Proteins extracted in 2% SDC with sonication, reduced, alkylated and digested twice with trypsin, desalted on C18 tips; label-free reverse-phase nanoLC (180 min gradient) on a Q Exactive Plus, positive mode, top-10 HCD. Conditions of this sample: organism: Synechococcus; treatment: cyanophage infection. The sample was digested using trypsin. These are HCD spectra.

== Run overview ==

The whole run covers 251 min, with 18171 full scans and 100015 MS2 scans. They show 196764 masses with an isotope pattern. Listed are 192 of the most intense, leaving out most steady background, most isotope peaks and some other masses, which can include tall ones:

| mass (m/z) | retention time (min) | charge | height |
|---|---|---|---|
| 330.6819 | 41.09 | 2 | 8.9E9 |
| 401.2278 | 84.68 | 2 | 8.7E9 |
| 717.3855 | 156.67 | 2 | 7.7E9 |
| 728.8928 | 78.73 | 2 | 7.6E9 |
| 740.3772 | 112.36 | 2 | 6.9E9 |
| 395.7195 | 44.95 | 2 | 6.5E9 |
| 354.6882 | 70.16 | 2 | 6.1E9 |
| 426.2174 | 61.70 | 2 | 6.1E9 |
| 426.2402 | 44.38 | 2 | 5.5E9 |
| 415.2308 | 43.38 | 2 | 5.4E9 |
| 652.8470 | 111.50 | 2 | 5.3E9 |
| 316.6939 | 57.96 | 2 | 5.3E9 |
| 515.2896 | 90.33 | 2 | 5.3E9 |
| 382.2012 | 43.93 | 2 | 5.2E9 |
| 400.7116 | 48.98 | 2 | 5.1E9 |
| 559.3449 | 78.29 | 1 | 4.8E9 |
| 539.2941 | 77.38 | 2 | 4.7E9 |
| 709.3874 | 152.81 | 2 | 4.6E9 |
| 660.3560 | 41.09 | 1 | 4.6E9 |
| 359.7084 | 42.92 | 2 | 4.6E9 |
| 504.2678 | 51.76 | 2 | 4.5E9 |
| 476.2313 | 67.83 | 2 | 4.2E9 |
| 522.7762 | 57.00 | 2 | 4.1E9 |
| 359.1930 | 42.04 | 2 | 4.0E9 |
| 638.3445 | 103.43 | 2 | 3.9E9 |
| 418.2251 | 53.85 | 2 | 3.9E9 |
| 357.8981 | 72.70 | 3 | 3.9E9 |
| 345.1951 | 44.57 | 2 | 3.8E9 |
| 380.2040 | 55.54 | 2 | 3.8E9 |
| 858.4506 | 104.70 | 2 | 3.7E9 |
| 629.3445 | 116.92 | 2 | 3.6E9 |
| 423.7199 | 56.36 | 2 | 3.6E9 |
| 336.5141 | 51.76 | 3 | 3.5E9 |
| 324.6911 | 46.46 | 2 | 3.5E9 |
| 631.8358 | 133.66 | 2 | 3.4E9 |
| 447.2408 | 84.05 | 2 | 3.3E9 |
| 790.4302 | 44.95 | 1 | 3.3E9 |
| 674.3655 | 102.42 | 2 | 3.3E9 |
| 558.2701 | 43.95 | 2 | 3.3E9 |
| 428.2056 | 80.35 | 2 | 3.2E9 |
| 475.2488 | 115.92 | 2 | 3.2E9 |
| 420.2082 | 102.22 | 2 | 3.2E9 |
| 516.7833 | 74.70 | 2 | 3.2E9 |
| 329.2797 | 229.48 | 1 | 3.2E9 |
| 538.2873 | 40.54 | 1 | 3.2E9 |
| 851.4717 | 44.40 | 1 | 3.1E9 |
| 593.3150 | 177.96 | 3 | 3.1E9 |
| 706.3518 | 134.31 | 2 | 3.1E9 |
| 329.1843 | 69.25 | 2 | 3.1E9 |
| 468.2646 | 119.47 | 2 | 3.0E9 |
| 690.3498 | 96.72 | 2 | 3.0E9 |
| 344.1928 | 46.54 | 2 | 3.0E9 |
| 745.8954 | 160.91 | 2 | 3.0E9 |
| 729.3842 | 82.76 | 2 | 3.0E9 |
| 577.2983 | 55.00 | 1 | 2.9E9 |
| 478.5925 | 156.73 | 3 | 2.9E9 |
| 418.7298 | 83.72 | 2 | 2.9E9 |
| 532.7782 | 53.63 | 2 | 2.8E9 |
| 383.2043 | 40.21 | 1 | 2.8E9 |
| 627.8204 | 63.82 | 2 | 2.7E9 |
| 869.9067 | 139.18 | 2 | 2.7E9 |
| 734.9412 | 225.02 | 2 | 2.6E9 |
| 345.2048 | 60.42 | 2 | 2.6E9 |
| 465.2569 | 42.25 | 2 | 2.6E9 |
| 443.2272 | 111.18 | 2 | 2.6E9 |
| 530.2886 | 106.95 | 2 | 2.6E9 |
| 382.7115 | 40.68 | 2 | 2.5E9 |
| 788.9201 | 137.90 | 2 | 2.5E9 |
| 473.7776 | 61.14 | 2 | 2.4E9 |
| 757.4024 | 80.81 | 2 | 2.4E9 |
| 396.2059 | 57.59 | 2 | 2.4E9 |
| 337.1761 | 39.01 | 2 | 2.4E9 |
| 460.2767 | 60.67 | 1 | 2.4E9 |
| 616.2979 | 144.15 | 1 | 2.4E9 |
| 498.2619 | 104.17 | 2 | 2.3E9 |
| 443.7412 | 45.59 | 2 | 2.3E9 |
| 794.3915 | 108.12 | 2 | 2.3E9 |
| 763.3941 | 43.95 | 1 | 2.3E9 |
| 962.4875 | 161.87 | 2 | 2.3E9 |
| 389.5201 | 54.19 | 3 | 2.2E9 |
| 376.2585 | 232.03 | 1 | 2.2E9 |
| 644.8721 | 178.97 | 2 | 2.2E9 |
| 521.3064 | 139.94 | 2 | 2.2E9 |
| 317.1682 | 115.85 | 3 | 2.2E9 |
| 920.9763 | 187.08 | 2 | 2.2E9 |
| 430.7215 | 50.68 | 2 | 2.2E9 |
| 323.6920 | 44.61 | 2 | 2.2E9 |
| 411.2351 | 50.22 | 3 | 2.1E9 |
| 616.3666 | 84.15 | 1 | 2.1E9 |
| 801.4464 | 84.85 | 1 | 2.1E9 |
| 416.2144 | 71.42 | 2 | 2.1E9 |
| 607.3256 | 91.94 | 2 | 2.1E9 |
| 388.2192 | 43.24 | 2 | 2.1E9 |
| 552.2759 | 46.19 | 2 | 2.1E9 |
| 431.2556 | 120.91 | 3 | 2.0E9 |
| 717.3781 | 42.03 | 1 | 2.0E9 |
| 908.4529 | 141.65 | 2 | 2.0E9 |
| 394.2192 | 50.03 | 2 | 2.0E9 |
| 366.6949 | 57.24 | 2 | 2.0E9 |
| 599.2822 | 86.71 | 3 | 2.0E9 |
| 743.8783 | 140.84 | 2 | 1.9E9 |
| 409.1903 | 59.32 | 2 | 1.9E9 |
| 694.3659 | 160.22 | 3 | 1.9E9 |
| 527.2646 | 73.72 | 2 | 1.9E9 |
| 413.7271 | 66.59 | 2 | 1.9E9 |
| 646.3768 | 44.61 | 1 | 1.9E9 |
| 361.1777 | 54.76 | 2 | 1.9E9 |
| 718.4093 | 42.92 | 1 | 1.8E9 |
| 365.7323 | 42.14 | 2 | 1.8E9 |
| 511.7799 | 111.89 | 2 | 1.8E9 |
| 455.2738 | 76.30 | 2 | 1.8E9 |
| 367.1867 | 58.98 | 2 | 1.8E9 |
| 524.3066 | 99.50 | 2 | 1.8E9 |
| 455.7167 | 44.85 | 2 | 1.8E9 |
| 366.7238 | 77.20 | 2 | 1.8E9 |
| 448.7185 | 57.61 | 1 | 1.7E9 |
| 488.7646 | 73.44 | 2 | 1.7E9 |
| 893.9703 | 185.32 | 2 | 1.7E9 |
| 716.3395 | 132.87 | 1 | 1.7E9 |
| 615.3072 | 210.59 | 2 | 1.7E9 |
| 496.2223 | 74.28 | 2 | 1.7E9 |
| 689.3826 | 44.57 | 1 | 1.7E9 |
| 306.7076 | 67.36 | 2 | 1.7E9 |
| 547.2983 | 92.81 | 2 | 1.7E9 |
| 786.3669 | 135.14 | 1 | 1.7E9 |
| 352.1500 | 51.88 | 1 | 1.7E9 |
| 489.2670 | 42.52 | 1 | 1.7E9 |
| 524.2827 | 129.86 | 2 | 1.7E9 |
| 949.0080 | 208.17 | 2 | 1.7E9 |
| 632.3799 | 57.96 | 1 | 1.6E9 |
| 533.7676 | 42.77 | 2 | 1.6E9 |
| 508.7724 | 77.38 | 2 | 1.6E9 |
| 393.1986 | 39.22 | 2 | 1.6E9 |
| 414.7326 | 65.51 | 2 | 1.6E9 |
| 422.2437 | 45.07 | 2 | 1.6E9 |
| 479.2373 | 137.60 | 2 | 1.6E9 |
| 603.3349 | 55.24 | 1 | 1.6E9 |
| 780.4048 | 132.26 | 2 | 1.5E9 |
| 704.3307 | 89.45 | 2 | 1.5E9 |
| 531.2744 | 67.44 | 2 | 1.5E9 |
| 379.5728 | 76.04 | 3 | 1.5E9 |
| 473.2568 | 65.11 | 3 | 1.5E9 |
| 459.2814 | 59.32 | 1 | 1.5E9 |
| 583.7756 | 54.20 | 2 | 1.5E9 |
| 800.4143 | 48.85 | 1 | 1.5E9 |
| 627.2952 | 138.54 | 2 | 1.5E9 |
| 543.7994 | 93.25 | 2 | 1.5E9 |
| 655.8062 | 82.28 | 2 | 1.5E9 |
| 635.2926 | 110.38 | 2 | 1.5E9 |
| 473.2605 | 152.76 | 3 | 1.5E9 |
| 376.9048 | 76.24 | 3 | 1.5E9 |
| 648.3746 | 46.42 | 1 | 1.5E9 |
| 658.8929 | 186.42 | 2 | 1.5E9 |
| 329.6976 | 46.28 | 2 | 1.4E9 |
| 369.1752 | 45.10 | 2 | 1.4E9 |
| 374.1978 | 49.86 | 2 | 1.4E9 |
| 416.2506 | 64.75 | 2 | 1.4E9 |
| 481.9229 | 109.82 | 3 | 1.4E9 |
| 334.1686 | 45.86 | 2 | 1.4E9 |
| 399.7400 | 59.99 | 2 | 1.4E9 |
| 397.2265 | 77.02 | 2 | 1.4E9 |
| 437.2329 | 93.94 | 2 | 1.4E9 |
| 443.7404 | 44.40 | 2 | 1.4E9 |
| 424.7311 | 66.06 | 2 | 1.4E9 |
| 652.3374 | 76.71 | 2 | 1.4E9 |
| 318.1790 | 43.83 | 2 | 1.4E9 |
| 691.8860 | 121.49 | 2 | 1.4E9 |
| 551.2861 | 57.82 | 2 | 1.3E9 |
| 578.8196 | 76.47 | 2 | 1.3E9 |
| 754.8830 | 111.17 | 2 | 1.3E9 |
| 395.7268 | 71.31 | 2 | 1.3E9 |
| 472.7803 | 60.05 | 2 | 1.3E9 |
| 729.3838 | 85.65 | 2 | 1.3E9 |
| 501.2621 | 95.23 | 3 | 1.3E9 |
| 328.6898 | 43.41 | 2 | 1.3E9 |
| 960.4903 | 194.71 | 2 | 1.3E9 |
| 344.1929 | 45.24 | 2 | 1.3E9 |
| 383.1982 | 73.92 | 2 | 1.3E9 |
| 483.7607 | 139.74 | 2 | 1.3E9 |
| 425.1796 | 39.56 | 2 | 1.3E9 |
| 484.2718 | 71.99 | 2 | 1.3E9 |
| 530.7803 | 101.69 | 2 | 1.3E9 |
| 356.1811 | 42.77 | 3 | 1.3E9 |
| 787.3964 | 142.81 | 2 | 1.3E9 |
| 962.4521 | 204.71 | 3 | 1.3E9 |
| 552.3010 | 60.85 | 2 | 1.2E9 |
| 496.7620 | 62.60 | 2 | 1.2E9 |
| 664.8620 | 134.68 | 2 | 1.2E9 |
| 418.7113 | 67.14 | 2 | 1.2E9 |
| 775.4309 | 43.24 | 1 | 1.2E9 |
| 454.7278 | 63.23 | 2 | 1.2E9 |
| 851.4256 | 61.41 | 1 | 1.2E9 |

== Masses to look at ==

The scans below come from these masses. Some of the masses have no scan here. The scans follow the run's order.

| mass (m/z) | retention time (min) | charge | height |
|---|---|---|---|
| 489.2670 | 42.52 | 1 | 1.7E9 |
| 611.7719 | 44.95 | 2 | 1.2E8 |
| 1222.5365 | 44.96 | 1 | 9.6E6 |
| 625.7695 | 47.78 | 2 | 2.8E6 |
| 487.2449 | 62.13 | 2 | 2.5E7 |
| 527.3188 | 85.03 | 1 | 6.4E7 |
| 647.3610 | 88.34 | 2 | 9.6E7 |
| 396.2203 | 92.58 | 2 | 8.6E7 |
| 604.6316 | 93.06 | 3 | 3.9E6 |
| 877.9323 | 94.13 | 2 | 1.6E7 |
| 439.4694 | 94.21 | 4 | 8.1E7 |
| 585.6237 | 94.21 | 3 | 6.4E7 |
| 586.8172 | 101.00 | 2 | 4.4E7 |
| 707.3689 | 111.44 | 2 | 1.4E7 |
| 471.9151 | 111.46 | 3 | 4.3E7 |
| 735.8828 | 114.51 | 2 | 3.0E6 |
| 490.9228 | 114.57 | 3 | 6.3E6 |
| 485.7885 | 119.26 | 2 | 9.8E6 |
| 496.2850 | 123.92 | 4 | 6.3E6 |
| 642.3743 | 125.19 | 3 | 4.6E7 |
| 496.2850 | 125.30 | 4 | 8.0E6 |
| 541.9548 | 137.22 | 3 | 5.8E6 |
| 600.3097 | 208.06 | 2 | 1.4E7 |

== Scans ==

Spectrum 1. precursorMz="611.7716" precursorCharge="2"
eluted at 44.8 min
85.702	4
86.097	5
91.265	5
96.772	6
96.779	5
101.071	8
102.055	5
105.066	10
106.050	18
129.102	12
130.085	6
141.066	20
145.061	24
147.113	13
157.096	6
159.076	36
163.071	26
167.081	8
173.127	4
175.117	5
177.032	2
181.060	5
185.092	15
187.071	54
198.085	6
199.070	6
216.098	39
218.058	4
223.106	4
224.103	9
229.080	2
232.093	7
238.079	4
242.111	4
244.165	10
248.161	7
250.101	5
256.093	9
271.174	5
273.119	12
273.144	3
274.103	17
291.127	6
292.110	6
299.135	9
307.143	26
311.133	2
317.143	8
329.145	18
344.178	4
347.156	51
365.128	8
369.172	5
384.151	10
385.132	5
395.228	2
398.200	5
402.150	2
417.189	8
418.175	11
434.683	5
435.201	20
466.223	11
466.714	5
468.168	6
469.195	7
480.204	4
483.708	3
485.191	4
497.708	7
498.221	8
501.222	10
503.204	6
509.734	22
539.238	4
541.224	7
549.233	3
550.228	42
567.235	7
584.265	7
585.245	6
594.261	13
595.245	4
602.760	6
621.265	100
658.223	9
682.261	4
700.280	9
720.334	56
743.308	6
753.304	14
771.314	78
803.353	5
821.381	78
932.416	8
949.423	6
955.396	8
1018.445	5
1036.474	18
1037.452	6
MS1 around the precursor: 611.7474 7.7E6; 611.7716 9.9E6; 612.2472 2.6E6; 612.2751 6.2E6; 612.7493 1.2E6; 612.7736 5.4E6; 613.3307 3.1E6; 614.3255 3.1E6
Candidate sequences: {"GESQTVADQC[Carbamidomethyl]K": "near certain"}
Peak identities:
  101.07 immonium Q
  102.06 immonium E
  129.10 y1-H2O
  130.09 y1-NH3
  147.11 y1
  159.08 a2
  187.07 b2
  198.09 SQ-H2O internal
  216.10 SQ internal
  256.09 b3-H2O
  274.10 b3
  299.14 SQT-H2O internal
  307.14 y2
  311.13 y5++
  317.14 SQT internal
  384.15 b4-H2O
  385.13 b4-NH3
  417.19 y3-H2O
  418.18 y3-NH3
  435.20 y3
  466.22 y8-H2O++
  466.71 y8-NH3++
  503.20 b5
  509.73 y9-H2O++
  550.23 y4
  584.27 b6-H2O
  585.25 b6-NH3
  602.76 parent-H2O++
  621.27 y5
  720.33 y6
  771.31 b8-NH3
  821.38 y7
  932.42 y8-NH3
  1036.47 y9

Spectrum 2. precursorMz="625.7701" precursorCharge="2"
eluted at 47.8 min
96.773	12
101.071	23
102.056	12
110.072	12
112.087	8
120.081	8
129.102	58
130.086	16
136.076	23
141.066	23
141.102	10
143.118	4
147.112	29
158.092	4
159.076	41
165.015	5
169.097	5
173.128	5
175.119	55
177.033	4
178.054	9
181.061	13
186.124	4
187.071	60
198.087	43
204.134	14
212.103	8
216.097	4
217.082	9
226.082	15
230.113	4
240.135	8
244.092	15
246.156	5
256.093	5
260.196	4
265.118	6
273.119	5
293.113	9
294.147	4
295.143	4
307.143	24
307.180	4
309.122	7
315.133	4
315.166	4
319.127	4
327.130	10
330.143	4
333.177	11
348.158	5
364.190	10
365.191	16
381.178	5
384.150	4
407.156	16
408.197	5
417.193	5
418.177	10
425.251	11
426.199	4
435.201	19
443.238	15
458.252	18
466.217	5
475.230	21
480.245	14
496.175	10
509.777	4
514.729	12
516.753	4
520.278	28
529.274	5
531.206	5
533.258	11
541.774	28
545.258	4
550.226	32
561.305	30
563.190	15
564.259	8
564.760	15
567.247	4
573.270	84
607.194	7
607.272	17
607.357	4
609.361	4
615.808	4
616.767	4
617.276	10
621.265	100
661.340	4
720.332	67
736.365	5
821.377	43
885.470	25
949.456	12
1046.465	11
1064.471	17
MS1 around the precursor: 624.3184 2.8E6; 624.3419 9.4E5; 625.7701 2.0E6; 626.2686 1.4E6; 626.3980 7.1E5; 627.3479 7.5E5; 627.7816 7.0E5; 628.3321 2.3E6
Relative to scan 1, the neutral mass is about 28.00 Da heavier. The peaks in common include that scan's b2, y1, y2, y3, y4, y5, y6 and y7. Shifted by that mass: scan 1's b5 to 531.21, y9 to 1064.47.
Candidate sequences: {"GES[Formyl]QTVADQC[Carbamidomethyl]K": "likely", "GESQT[Formyl]VADQC[Carbamidomethyl]K": "long shot"}
Localization is not certain.
Peak identities for the first candidate:
  101.07 immonium Q
  102.06 immonium E
  129.10 y1-H2O
  130.09 y1-NH3
  147.11 y1
  159.08 a2
  187.07 b2
  307.14 y2
  417.19 y3-H2O
  418.18 y3-NH3
  435.20 y3
  466.22 y8-H2O++
  475.23 y8++
  531.21 b5
  550.23 y4
  616.77 parent-H2O++
  621.27 y5
  720.33 y6
  821.38 y7
  949.46 y8
  1046.47 y9-H2O
  1064.47 y9

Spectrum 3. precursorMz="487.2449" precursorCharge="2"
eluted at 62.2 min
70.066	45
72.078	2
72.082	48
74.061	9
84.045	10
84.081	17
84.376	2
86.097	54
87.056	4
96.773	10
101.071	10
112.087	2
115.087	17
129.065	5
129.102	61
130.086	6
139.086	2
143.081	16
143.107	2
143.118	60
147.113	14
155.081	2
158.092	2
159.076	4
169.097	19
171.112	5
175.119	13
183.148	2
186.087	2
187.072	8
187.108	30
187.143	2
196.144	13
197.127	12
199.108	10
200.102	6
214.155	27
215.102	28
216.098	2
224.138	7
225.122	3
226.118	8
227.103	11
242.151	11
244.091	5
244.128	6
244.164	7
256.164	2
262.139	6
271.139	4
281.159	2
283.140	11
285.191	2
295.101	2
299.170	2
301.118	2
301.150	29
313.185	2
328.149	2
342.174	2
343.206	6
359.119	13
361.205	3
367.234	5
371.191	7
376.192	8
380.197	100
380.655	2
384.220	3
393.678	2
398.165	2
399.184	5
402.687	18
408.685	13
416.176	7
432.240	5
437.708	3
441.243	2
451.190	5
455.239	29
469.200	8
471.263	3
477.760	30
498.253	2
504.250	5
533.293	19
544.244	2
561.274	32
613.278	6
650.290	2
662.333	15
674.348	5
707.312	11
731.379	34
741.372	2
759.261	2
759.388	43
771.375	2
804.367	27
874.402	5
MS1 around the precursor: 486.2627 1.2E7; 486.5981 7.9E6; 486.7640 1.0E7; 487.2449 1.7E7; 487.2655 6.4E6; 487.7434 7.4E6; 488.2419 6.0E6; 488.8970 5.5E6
Candidate sequences: {"VDPETAVDK": "near certain"}
Peak identities:
  70.07 immonium P
  72.08 immonium V
  74.06 immonium T
  84.05 immonium E-H2O
  84.08 immonium K-NH3
  129.10 y1-H2O
  130.09 y1-NH3
  147.11 y1
  187.11 a2
  215.10 b2
  244.13 y2-H2O
  262.14 y2
  328.15 PET internal
  361.21 y3
  371.19 y7-H2O++
  380.20 y7++
  399.18 PETA internal
  432.24 y4
  437.71 y8++
  498.25 PETAV internal
  533.29 y5
  613.28 b6
  662.33 y6
  741.37 y7-H2O
  759.39 y7
  874.40 y8

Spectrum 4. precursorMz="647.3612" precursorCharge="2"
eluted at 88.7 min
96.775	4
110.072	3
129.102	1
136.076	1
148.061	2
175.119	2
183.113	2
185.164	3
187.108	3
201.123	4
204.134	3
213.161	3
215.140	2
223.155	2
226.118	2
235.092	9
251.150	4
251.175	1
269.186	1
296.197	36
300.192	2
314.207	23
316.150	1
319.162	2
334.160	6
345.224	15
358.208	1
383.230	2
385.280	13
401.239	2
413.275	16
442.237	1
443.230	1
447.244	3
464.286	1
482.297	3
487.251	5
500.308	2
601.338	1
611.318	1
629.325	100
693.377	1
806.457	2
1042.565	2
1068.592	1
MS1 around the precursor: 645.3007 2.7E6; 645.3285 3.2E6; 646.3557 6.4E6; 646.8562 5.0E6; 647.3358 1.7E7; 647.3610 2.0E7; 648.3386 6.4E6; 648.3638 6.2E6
Candidate sequences: unidentified

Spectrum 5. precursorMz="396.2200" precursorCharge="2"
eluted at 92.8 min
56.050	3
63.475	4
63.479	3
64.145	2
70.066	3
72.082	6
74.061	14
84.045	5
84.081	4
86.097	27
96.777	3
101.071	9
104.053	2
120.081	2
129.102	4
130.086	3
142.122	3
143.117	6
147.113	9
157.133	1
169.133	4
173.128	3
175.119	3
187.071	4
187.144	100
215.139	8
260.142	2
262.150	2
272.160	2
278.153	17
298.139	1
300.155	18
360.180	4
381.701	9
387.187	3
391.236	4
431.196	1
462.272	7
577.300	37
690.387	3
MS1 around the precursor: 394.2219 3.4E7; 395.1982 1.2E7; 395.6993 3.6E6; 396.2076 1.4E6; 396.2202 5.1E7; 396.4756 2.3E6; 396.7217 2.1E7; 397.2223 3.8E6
Candidate sequences: {"TIDALMK": "near certain"}
Peak identities:
  74.06 a1
  84.08 immonium K-NH3
  86.10 immonium L/I
  104.05 immonium M
  129.10 y1-H2O
  130.09 y1-NH3
  147.11 y1
  187.07 DA internal
  187.14 a2
  215.14 b2
  260.14 y2-H2O
  278.15 y2
  300.16 IDA internal
  391.24 y3
  431.20 DALM internal
  462.27 y4
  577.30 y5
  690.39 y6

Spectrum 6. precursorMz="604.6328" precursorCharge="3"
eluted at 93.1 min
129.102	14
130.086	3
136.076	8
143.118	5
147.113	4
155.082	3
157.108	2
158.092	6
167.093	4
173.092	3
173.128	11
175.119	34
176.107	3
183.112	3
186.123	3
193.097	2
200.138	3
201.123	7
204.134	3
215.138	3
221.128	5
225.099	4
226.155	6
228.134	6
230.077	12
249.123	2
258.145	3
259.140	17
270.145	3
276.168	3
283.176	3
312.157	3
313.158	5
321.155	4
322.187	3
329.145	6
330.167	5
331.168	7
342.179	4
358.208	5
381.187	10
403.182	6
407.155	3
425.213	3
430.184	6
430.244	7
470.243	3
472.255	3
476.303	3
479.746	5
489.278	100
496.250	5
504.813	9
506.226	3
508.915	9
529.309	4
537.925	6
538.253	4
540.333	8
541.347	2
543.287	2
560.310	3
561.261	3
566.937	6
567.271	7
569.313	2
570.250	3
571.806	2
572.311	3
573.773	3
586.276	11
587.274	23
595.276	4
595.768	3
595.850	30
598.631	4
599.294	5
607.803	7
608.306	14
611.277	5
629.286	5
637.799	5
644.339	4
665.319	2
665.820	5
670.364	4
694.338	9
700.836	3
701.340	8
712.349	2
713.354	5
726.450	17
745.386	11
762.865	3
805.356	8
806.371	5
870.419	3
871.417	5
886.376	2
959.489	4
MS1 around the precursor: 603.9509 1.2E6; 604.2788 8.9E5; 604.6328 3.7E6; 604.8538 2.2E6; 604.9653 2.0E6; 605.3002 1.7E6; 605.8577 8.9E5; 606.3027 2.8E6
Candidate sequences: {"LSSHLQNNIH[Carbamidomethyl]DFSSR": "likely"}
Peak identities:
  157.11 y1-H2O
  158.09 y1-NH3
  173.13 a2
  175.12 y1
  183.11 b2-H2O
  201.12 b2
  270.15 b3-H2O
  331.17 y3-H2O
  403.18 y6++
  425.21 b4
  496.25 y4
  508.92 y12+++
  537.93 y13+++
  566.94 y14+++
  567.27 y14+++ iso1
  573.77 y9++
  598.63 parent-H2O+++
  611.28 y5
  629.29 y10-NH3++
  637.80 y10++
  694.34 y11++
  762.87 y12++
  805.36 y6

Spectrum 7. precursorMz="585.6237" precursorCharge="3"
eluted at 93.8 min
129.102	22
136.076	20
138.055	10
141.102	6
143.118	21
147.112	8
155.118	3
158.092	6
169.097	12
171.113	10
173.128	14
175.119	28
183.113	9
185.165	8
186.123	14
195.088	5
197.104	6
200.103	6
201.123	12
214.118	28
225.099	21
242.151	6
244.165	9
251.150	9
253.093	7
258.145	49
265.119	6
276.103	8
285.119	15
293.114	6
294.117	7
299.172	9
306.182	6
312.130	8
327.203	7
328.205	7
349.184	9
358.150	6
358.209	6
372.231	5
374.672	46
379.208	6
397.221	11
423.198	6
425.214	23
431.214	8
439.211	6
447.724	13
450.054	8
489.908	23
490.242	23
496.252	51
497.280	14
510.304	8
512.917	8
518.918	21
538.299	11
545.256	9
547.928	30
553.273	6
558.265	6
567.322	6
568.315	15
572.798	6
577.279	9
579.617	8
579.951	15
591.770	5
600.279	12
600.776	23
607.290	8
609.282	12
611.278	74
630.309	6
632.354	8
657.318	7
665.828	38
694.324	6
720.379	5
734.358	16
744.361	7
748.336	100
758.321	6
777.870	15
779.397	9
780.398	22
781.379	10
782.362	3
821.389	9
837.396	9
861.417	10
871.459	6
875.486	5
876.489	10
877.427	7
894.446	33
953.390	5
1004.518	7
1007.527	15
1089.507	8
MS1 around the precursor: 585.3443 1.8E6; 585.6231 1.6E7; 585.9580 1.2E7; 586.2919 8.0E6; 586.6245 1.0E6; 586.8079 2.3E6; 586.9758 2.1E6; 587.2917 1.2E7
Candidate sequences: {"LSSHLQNNIHDFSSR": "near certain"}
Peak identities:
  158.09 y1-NH3
  173.13 a2
  175.12 y1
  183.11 b2-H2O
  197.10 SH-CO internal
  201.12 b2
  225.10 SH internal
  242.15 LQ internal
  251.15 HL internal
  253.09 HD internal
  294.12 SSH-H2O internal
  312.13 SSH internal
  349.18 y3
  374.67 y6++
  379.21 HLQ internal
  397.22 a4
  425.21 b4
  431.21 y7++
  439.21 b8-NH3++
  447.72 b8++
  489.91 y12+++
  490.24 y12+++ iso1
  496.25 y4
  510.30 a5
  518.92 y13+++
  538.30 b5
  545.26 y9++
  547.93 y14+++
  572.80 b10++
  579.62 parent-H2O+++
  579.95 parent-NH3+++
  600.28 y10-H2O++
  600.78 y10-NH3++
  609.28 y10++
  611.28 y5
  630.31 b11++
  657.32 y11-NH3++
  665.83 y11++
  734.36 y12++
  748.34 y6
  777.87 y13++
  780.40 b7
  782.36 b14-NH3++
  821.39 y14++
  861.42 y7
  894.45 b8
  1007.53 b9
  1089.51 y9

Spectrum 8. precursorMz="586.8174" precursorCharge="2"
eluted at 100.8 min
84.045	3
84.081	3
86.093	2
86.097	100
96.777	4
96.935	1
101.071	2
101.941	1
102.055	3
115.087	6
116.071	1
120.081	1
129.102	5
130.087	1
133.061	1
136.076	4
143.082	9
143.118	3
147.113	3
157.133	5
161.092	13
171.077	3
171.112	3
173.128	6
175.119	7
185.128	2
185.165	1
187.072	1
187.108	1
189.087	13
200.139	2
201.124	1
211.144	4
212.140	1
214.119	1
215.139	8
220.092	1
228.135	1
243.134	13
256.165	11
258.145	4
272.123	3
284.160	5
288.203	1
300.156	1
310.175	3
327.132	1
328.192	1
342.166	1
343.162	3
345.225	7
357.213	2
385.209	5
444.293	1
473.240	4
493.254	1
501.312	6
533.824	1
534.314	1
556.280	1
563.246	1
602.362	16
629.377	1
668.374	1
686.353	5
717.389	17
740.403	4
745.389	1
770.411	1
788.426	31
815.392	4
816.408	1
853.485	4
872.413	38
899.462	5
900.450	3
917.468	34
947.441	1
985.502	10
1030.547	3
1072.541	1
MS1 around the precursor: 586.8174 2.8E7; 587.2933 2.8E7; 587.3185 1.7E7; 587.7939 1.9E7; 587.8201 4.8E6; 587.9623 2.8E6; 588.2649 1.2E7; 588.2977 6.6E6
Candidate sequences: {"AAIEADTGVGLR": "near certain"}
Peak identities:
  84.05 immonium E-H2O
  86.10 immonium L/I
  102.06 immonium E
  115.09 a2
  143.08 b2
  143.12 GL-CO internal
  157.13 AI-CO internal
  171.11 GL internal
  175.12 y1
  185.13 AI internal
  187.07 AD internal
  214.12 GVG internal
  215.14 IE-CO internal
  243.13 IE internal
  256.17 b3
  258.15 TGV internal
  288.20 y2
  345.23 y3
  357.21 a4
  385.21 b4
  444.29 y4
  501.31 y5
  602.36 y6
  717.39 y7
  770.41 y8-H2O
  788.43 y8
  899.46 y9-H2O
  900.45 y9-NH3
  917.47 y9
  1030.55 y10

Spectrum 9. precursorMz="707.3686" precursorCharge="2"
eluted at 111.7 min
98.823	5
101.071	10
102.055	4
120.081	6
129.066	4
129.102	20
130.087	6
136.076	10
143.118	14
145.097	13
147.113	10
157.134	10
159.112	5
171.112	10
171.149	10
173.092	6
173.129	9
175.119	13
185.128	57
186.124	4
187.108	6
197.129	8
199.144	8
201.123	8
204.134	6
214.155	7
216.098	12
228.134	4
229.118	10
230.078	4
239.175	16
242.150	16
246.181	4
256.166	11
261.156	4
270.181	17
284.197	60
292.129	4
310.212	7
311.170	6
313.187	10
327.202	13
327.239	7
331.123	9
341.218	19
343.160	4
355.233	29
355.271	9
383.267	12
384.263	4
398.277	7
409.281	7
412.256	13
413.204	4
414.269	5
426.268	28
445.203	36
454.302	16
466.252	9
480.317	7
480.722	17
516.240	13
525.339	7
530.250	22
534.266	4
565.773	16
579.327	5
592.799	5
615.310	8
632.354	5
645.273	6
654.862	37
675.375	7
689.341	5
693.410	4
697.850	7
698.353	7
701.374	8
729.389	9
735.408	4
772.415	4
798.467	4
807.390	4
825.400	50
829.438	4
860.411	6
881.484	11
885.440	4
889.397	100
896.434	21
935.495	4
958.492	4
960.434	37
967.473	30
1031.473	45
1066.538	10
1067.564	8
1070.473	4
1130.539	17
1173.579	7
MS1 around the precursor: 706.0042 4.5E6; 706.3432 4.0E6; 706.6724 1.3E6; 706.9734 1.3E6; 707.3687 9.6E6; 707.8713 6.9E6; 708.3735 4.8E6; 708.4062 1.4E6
Candidate sequences: {"LAVVAAPFDHM[Oxidation]AR": "near certain"}
Peak identities:
  120.08 immonium F
  143.12 AV-CO internal
  157.13 a2
  171.11 AV internal
  171.15 VV-CO internal
  175.12 y1
  185.13 b2
  199.14 VV internal
  242.15 VAA internal
  270.18 AVV internal
  284.20 b3
  341.22 AVVA internal
  355.27 a4
  383.27 b4
  413.20 y7-CH4SO++
  445.20 y7++
  454.30 b5
  466.25 y4-CH4SO
  480.72 y8++
  516.24 y9++
  525.34 b6
  530.25 y4
  565.77 y10++
  615.31 y11++
  645.27 y5
  825.40 y7-CH4SO
  889.40 y7
  896.43 y8-CH4SO
  960.43 y8
  967.47 y9-CH4SO
  1031.47 y9
  1066.54 y10-CH4SO
  1130.54 y10

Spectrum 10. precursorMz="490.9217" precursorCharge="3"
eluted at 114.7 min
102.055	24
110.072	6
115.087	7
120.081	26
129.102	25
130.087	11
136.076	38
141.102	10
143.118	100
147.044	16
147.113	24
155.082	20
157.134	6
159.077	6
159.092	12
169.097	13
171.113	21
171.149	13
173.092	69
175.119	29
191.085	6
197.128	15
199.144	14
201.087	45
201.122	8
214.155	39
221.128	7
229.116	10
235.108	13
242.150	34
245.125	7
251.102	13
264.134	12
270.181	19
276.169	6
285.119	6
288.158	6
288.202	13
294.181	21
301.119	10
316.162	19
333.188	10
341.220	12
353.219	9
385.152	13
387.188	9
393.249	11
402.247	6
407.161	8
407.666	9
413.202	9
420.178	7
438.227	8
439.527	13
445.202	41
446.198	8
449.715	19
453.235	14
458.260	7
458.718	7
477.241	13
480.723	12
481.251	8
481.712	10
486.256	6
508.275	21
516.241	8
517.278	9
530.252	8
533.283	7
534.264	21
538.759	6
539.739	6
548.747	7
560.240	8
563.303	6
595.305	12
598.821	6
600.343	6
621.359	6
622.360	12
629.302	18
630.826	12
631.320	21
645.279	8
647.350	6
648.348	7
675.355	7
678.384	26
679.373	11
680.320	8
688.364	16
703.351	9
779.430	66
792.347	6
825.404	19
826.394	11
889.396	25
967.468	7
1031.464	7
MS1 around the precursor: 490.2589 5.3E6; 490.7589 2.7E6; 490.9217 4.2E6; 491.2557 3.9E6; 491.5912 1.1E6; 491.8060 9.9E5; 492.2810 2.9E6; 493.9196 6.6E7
Compared with scan 9, this peptide measures about 57.02 Da heavier. Shared peaks include that scan's y1, y4, y5, y7, y7++, y8++, y9 and y9++. Shifted by that mass: scan 9's b2 to 242.15, b3 to 341.22.
Candidate sequences: {"[Carbamidomethyl]-LAVVAAPFDHM[Oxidation]AR": "very likely"}
Peak identities:
  110.07 immonium H
  120.08 immonium F
  143.12 a1
  171.11 b1
  175.12 y1
  214.16 a2
  242.15 b2
  270.18 AVV internal
  341.22 b3
  413.20 y7-CH4SO++
  445.20 y7++
  480.72 y8++
  516.24 y9++
  530.25 y4
  645.28 y5
  792.35 y6
  825.40 y7-CH4SO
  889.40 y7
  1031.46 y9

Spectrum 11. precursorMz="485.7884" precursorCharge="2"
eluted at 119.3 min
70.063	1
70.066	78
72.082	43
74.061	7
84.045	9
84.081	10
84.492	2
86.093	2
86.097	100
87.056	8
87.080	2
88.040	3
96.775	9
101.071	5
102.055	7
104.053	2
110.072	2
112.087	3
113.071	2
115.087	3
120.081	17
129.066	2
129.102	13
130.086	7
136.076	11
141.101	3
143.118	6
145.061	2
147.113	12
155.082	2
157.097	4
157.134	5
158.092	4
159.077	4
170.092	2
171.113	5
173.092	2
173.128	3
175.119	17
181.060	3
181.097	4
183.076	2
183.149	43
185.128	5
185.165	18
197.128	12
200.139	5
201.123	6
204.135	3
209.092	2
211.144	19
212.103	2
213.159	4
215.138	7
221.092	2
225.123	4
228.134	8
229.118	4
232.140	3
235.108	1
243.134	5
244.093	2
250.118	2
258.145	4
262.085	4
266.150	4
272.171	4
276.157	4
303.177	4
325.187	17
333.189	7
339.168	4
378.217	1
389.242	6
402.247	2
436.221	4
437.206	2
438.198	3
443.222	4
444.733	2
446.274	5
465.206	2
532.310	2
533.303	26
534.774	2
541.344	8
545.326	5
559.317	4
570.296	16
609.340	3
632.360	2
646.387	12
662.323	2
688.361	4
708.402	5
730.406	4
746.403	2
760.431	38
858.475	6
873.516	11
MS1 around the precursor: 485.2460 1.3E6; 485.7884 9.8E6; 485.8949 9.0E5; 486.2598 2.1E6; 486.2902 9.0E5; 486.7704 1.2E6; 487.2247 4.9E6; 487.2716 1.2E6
Candidate sequences: {"PLNISLSAR": "near certain"}
Peak identities:
  70.07 immonium P
  86.10 immonium L/I
  87.06 immonium N
  112.09 immonium R-NH3
  158.09 y1-NH3
  159.08 SA internal
  173.13 IS-CO internal
  175.12 y1
  183.15 a2
  200.14 LN-CO internal
  201.12 IS internal
  211.14 b2
  228.13 LN internal
  325.19 b3
  333.19 y3
  446.27 y4
  533.30 y5
  646.39 y6
  760.43 y7
  873.52 y8

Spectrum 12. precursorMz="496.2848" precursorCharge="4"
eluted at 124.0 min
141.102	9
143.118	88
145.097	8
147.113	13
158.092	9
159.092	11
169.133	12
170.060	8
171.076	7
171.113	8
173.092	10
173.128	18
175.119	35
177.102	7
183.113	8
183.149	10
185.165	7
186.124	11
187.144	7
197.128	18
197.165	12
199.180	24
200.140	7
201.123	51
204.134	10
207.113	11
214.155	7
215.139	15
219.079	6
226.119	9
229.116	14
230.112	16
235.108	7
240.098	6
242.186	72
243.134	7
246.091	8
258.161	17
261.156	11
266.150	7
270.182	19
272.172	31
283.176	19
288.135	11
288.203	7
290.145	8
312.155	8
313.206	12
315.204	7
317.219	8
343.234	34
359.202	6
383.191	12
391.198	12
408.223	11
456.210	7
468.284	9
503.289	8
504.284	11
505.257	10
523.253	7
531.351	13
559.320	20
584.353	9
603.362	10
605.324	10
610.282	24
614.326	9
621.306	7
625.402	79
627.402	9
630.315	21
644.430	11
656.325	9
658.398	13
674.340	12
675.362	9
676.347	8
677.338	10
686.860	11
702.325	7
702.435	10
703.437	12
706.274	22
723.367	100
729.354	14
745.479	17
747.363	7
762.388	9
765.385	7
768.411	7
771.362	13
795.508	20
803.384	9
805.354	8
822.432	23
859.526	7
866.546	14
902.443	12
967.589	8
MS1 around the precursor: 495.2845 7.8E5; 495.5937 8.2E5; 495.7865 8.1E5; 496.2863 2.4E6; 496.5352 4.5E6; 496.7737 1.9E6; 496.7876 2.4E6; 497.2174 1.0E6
Candidate sequences: {"VTKEESIDLTAGIPK[Carbamidomethyl]PVK": "likely"}
Peak identities:
  147.11 y1
  173.13 a2
  183.11 b2-H2O
  201.12 b2
  313.21 y5++
  343.23 y3
  625.40 y5
  656.33 b6-H2O
  674.34 b6
  795.51 y7
  866.55 y8
  902.44 b8
  967.59 y9

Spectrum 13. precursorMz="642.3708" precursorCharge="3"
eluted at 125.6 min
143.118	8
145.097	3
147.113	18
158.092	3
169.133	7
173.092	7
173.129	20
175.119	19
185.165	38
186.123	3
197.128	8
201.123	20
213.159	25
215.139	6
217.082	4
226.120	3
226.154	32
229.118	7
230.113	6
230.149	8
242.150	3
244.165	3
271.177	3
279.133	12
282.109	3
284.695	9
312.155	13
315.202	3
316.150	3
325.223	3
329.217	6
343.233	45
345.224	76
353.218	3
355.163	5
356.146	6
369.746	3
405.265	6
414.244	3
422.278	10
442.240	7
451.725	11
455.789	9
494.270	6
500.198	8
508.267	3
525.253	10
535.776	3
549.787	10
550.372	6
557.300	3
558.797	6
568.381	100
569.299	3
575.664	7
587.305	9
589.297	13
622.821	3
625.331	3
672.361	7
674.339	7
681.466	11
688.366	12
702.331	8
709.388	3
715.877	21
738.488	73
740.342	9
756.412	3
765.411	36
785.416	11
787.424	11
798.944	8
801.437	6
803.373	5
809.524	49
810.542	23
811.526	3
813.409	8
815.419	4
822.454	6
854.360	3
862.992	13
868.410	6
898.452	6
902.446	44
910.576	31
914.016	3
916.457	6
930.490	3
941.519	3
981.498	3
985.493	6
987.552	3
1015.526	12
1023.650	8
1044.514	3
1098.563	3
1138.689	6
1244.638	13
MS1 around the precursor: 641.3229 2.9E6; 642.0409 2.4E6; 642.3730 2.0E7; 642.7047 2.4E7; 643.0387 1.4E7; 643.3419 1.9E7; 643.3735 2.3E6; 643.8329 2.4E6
Candidate sequences: {"VTKEESIDLTAGIPKPVK": "near certain"}
Peak identities:
  145.10 TA-CO internal
  147.11 y1
  169.13 PV-CO internal
  173.09 TA internal
  173.13 a2
  197.13 PV internal
  201.12 b2
  215.14 LT internal
  217.08 ES internal
  226.15 PK internal
  229.12 ID internal
  230.11 TAG internal
  230.15 TK internal
  242.15 AGI internal
  284.70 y5++
  316.15 SID internal
  325.22 y3-H2O
  329.22 b3
  343.23 y3
  369.75 y7++
  405.27 y8++
  422.28 PKPV internal
  451.73 b8++
  455.79 y9++
  508.27 b9++
  549.79 b10-H2O++
  558.80 b10++
  568.38 y5
  569.30 b5-H2O
  575.66 y16+++
  587.31 b5
  622.82 b12++
  674.34 b6
  681.47 y6
  738.49 y7
  787.42 b7
  798.94 y15++
  809.52 y8
  862.99 y16++
  902.45 b8
  910.58 y9
  1015.53 b9
  1023.65 y10
  1098.56 b10-H2O
  1138.69 y11
  1244.64 b12

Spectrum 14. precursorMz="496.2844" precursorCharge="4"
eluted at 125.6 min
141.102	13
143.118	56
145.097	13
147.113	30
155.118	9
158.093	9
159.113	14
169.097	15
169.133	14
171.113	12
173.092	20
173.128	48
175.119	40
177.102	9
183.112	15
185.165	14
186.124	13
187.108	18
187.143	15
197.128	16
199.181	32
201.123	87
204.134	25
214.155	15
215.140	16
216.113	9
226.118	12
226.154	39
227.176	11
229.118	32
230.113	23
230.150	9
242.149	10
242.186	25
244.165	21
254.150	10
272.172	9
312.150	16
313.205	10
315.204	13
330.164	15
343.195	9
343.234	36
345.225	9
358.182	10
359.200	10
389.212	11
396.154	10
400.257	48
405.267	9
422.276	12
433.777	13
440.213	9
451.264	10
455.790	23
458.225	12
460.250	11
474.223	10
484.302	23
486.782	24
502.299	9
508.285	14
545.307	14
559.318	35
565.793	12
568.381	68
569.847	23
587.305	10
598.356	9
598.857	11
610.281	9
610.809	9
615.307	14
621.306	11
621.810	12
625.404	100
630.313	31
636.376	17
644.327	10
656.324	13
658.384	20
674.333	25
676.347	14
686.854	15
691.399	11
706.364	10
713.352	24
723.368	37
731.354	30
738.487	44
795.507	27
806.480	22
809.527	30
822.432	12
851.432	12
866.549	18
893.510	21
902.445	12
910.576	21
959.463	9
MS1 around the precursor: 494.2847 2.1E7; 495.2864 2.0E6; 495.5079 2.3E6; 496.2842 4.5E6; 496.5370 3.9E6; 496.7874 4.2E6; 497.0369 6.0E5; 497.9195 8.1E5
Candidate sequences: {"VTKEESIDLTAGIPKPVK[Carbamidomethyl]": "long shot", "VTKEESIDLTAGIPK[Carbamidomethyl]PVK": "long shot", "VTK[Carbamidomethyl]EESIDLTAGIPKPVK": "long shot", "VTKEESID[Carbamidomethyl]LTAGIPKPVK": "long shot"}
Localization is not certain.
Peak identities for the first candidate:
  173.13 a2
  183.11 b2-H2O
  186.12 y1-H2O
  187.11 y1-NH3
  201.12 b2
  204.13 y1
  230.11 TAG internal
  242.15 AGI internal
  313.21 y5++
  330.16 ESI internal
  343.20 LTAG internal
  400.26 y3
  422.28 PKPV internal
  433.78 y8++
  474.22 KEES internal
  484.30 y9++
  587.31 b5
  598.36 y11++
  598.86 y11++ iso1
  625.40 y5
  656.32 b6-H2O
  674.33 b6
  738.49 y6
  795.51 y7
  866.55 y8
  902.45 b8

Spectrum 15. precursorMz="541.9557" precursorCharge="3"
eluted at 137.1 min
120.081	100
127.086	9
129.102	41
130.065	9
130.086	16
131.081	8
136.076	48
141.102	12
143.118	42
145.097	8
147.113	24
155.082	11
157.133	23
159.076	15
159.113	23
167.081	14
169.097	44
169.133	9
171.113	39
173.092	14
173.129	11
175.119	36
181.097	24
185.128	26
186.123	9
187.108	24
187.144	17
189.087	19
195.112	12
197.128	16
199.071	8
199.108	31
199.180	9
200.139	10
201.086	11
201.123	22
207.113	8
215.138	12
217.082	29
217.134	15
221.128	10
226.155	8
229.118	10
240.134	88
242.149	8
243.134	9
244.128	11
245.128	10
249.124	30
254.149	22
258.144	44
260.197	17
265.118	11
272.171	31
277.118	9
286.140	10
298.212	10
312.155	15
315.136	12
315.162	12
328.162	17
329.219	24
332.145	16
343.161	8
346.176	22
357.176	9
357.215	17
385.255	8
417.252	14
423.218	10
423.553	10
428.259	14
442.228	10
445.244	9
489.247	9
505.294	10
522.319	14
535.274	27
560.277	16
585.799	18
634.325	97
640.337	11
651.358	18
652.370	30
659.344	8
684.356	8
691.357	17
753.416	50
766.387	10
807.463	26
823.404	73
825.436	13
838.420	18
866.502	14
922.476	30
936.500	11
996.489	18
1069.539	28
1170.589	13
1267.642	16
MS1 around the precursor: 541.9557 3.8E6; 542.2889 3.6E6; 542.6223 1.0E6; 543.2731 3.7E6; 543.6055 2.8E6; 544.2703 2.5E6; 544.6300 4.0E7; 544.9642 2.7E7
Candidate sequences: {"VSAVPTFVGDEHLPR": "near certain"}
Peak identities:
  120.08 immonium F
  159.11 a2
  169.10 b2-H2O
  175.12 y1
  187.11 b2
  240.13 b3-H2O
  258.14 b3
  272.17 y2
  329.22 a4
  346.18 PTF internal
  357.22 b4
  385.26 y3
  445.24 VPTF internal
  522.32 y4
  535.27 y9++
  585.80 y10++
  634.33 y11++
  651.36 y5
  766.39 y6
  823.40 y7
  922.48 y8
  1069.54 y9
  1170.59 y10
  1267.64 y11

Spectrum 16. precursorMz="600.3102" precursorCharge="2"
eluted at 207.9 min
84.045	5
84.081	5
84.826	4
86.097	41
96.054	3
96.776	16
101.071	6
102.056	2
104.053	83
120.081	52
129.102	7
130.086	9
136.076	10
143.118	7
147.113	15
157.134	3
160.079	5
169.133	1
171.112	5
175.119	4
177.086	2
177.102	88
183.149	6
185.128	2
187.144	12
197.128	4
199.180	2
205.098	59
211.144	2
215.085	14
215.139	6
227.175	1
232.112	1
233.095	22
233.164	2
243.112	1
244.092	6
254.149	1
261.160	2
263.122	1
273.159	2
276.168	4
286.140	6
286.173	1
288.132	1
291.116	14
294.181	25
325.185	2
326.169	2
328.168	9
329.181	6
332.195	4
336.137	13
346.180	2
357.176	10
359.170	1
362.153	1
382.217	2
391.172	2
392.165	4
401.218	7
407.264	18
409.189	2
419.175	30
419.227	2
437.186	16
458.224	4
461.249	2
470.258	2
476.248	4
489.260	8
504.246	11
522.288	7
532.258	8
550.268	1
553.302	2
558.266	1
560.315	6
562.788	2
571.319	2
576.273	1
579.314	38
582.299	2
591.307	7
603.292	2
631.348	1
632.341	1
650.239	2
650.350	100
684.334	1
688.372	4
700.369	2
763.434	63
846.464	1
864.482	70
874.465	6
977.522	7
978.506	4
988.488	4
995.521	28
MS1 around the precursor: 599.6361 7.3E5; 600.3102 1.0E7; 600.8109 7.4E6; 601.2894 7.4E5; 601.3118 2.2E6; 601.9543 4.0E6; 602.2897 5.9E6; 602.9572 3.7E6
Candidate sequences: {"GFMTIAGDLFK": "near certain"}
Peak identities:
  84.08 immonium K-NH3
  86.10 immonium L/I
  104.05 immonium M
  120.08 immonium F
  129.10 y1-H2O
  130.09 y1-NH3
  147.11 y1
  157.13 IA-CO internal
  177.10 a2
  185.13 IA internal
  187.14 TI-CO internal
  197.13 TI-H2O internal
  205.10 b2
  215.09 MT-H2O internal
  215.14 TI internal
  233.10 MT internal
  233.16 LF-CO internal
  244.09 AGD internal
  261.16 LF internal
  276.17 y2-H2O
  286.14 GDL internal
  294.18 y2
  328.17 MTI-H2O internal
  336.14 b3
  346.18 MTI internal
  357.18 IAGD internal
  382.22 y7++
  407.26 y3
  409.19 a4
  419.18 b4-H2O
  437.19 b4
  489.26 y9-H2O++
  522.29 y4
  532.26 b5-H2O
  550.27 b5
  562.79 y10-H2O++
  579.31 y5
  591.31 parent-H2O++
  603.29 b6-H2O
  632.34 y6-H2O
  650.35 y6
  763.43 y7
  846.46 y8-H2O
  864.48 y8
  995.52 y9

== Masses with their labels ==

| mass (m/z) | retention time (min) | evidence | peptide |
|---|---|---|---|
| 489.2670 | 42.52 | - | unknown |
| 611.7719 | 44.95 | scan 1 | GESQTVADQC[Carbamidomethyl]K |
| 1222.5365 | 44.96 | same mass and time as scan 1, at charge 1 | GESQTVADQC[Carbamidomethyl]K |
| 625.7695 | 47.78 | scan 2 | GES[Formyl]QTVADQC[Carbamidomethyl]K (site uncertain) |
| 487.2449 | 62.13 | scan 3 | VDPETAVDK |
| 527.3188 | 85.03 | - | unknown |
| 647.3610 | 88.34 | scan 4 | unknown |
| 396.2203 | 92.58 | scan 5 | TIDALMK |
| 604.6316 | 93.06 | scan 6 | LSSHLQNNIH[Carbamidomethyl]DFSSR (uncertain) |
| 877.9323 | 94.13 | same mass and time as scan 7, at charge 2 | LSSHLQNNIHDFSSR |
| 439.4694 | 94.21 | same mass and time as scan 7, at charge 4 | LSSHLQNNIHDFSSR |
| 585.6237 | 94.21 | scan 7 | LSSHLQNNIHDFSSR |
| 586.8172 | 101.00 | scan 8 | AAIEADTGVGLR |
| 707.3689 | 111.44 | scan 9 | LAVVAAPFDHM[Oxidation]AR |
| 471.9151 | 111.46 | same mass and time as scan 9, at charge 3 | LAVVAAPFDHM[Oxidation]AR |
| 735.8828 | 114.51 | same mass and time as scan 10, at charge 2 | [Carbamidomethyl]-LAVVAAPFDHM[Oxidation]AR |
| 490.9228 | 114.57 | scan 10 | [Carbamidomethyl]-LAVVAAPFDHM[Oxidation]AR |
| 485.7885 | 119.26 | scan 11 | PLNISLSAR |
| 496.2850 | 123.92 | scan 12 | VTKEESIDLTAGIPK[Carbamidomethyl]PVK (uncertain) |
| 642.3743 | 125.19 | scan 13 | VTKEESIDLTAGIPKPVK |
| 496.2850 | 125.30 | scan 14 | VTKEESIDLTAGIPKPVK[Carbamidomethyl] (only a guess) |
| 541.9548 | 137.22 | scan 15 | VSAVPTFVGDEHLPR |
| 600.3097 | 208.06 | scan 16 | GFMTIAGDLFK |